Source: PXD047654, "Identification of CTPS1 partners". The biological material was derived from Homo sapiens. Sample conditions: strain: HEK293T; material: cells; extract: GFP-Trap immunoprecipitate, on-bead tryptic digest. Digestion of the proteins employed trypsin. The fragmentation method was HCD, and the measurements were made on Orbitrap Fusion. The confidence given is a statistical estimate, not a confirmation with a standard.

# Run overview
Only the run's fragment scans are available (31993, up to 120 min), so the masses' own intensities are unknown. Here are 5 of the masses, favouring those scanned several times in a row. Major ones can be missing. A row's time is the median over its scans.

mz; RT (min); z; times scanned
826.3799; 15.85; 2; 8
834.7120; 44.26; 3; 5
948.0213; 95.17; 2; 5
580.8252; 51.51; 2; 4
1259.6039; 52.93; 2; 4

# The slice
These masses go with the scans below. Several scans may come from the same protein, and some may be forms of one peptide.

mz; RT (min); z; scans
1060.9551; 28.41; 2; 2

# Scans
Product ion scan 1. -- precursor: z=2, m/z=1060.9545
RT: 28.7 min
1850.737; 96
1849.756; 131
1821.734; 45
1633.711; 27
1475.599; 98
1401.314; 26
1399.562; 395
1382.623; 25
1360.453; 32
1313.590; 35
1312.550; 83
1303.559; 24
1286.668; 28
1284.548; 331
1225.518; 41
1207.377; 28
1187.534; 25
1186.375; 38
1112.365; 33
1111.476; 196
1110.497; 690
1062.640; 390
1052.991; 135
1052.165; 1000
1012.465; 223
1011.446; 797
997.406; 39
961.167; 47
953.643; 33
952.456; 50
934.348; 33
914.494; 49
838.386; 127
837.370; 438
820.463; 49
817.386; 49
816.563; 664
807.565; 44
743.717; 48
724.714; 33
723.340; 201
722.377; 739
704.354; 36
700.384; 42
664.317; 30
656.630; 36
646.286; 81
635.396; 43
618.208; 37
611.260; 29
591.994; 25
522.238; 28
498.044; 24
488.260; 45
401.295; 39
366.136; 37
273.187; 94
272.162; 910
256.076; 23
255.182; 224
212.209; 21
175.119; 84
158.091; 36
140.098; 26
Assigned peaks: y1 at 175.119, y2 at 272.162, y4 at 488.260, y6 at 722.377, y7 at 837.370, y10 at 1110.497, y11 at 1225.518, y12 at 1312.550, y13 at 1475.599, b9 at 1011.446, b12 at 1284.548, b13 at 1399.562, b15 at 1633.711, b17 at 1849.756, y1-NH3 at 158.091, y6-H2O at 704.354, internal YSD at 366.136, internal SDRY at 522.238, y7 iso1 at 838.386, b9 iso1 at 1012.465, b17 iso1 at 1850.737
Assignment: LSSSDRYSDASDDSFSEPR
Reliability: 0.99
From: CTP synthase 2 (CTPS2, Q9NRF8)

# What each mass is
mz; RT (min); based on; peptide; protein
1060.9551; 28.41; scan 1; LSSSDRYSDASDDSFSEPR; CTPS2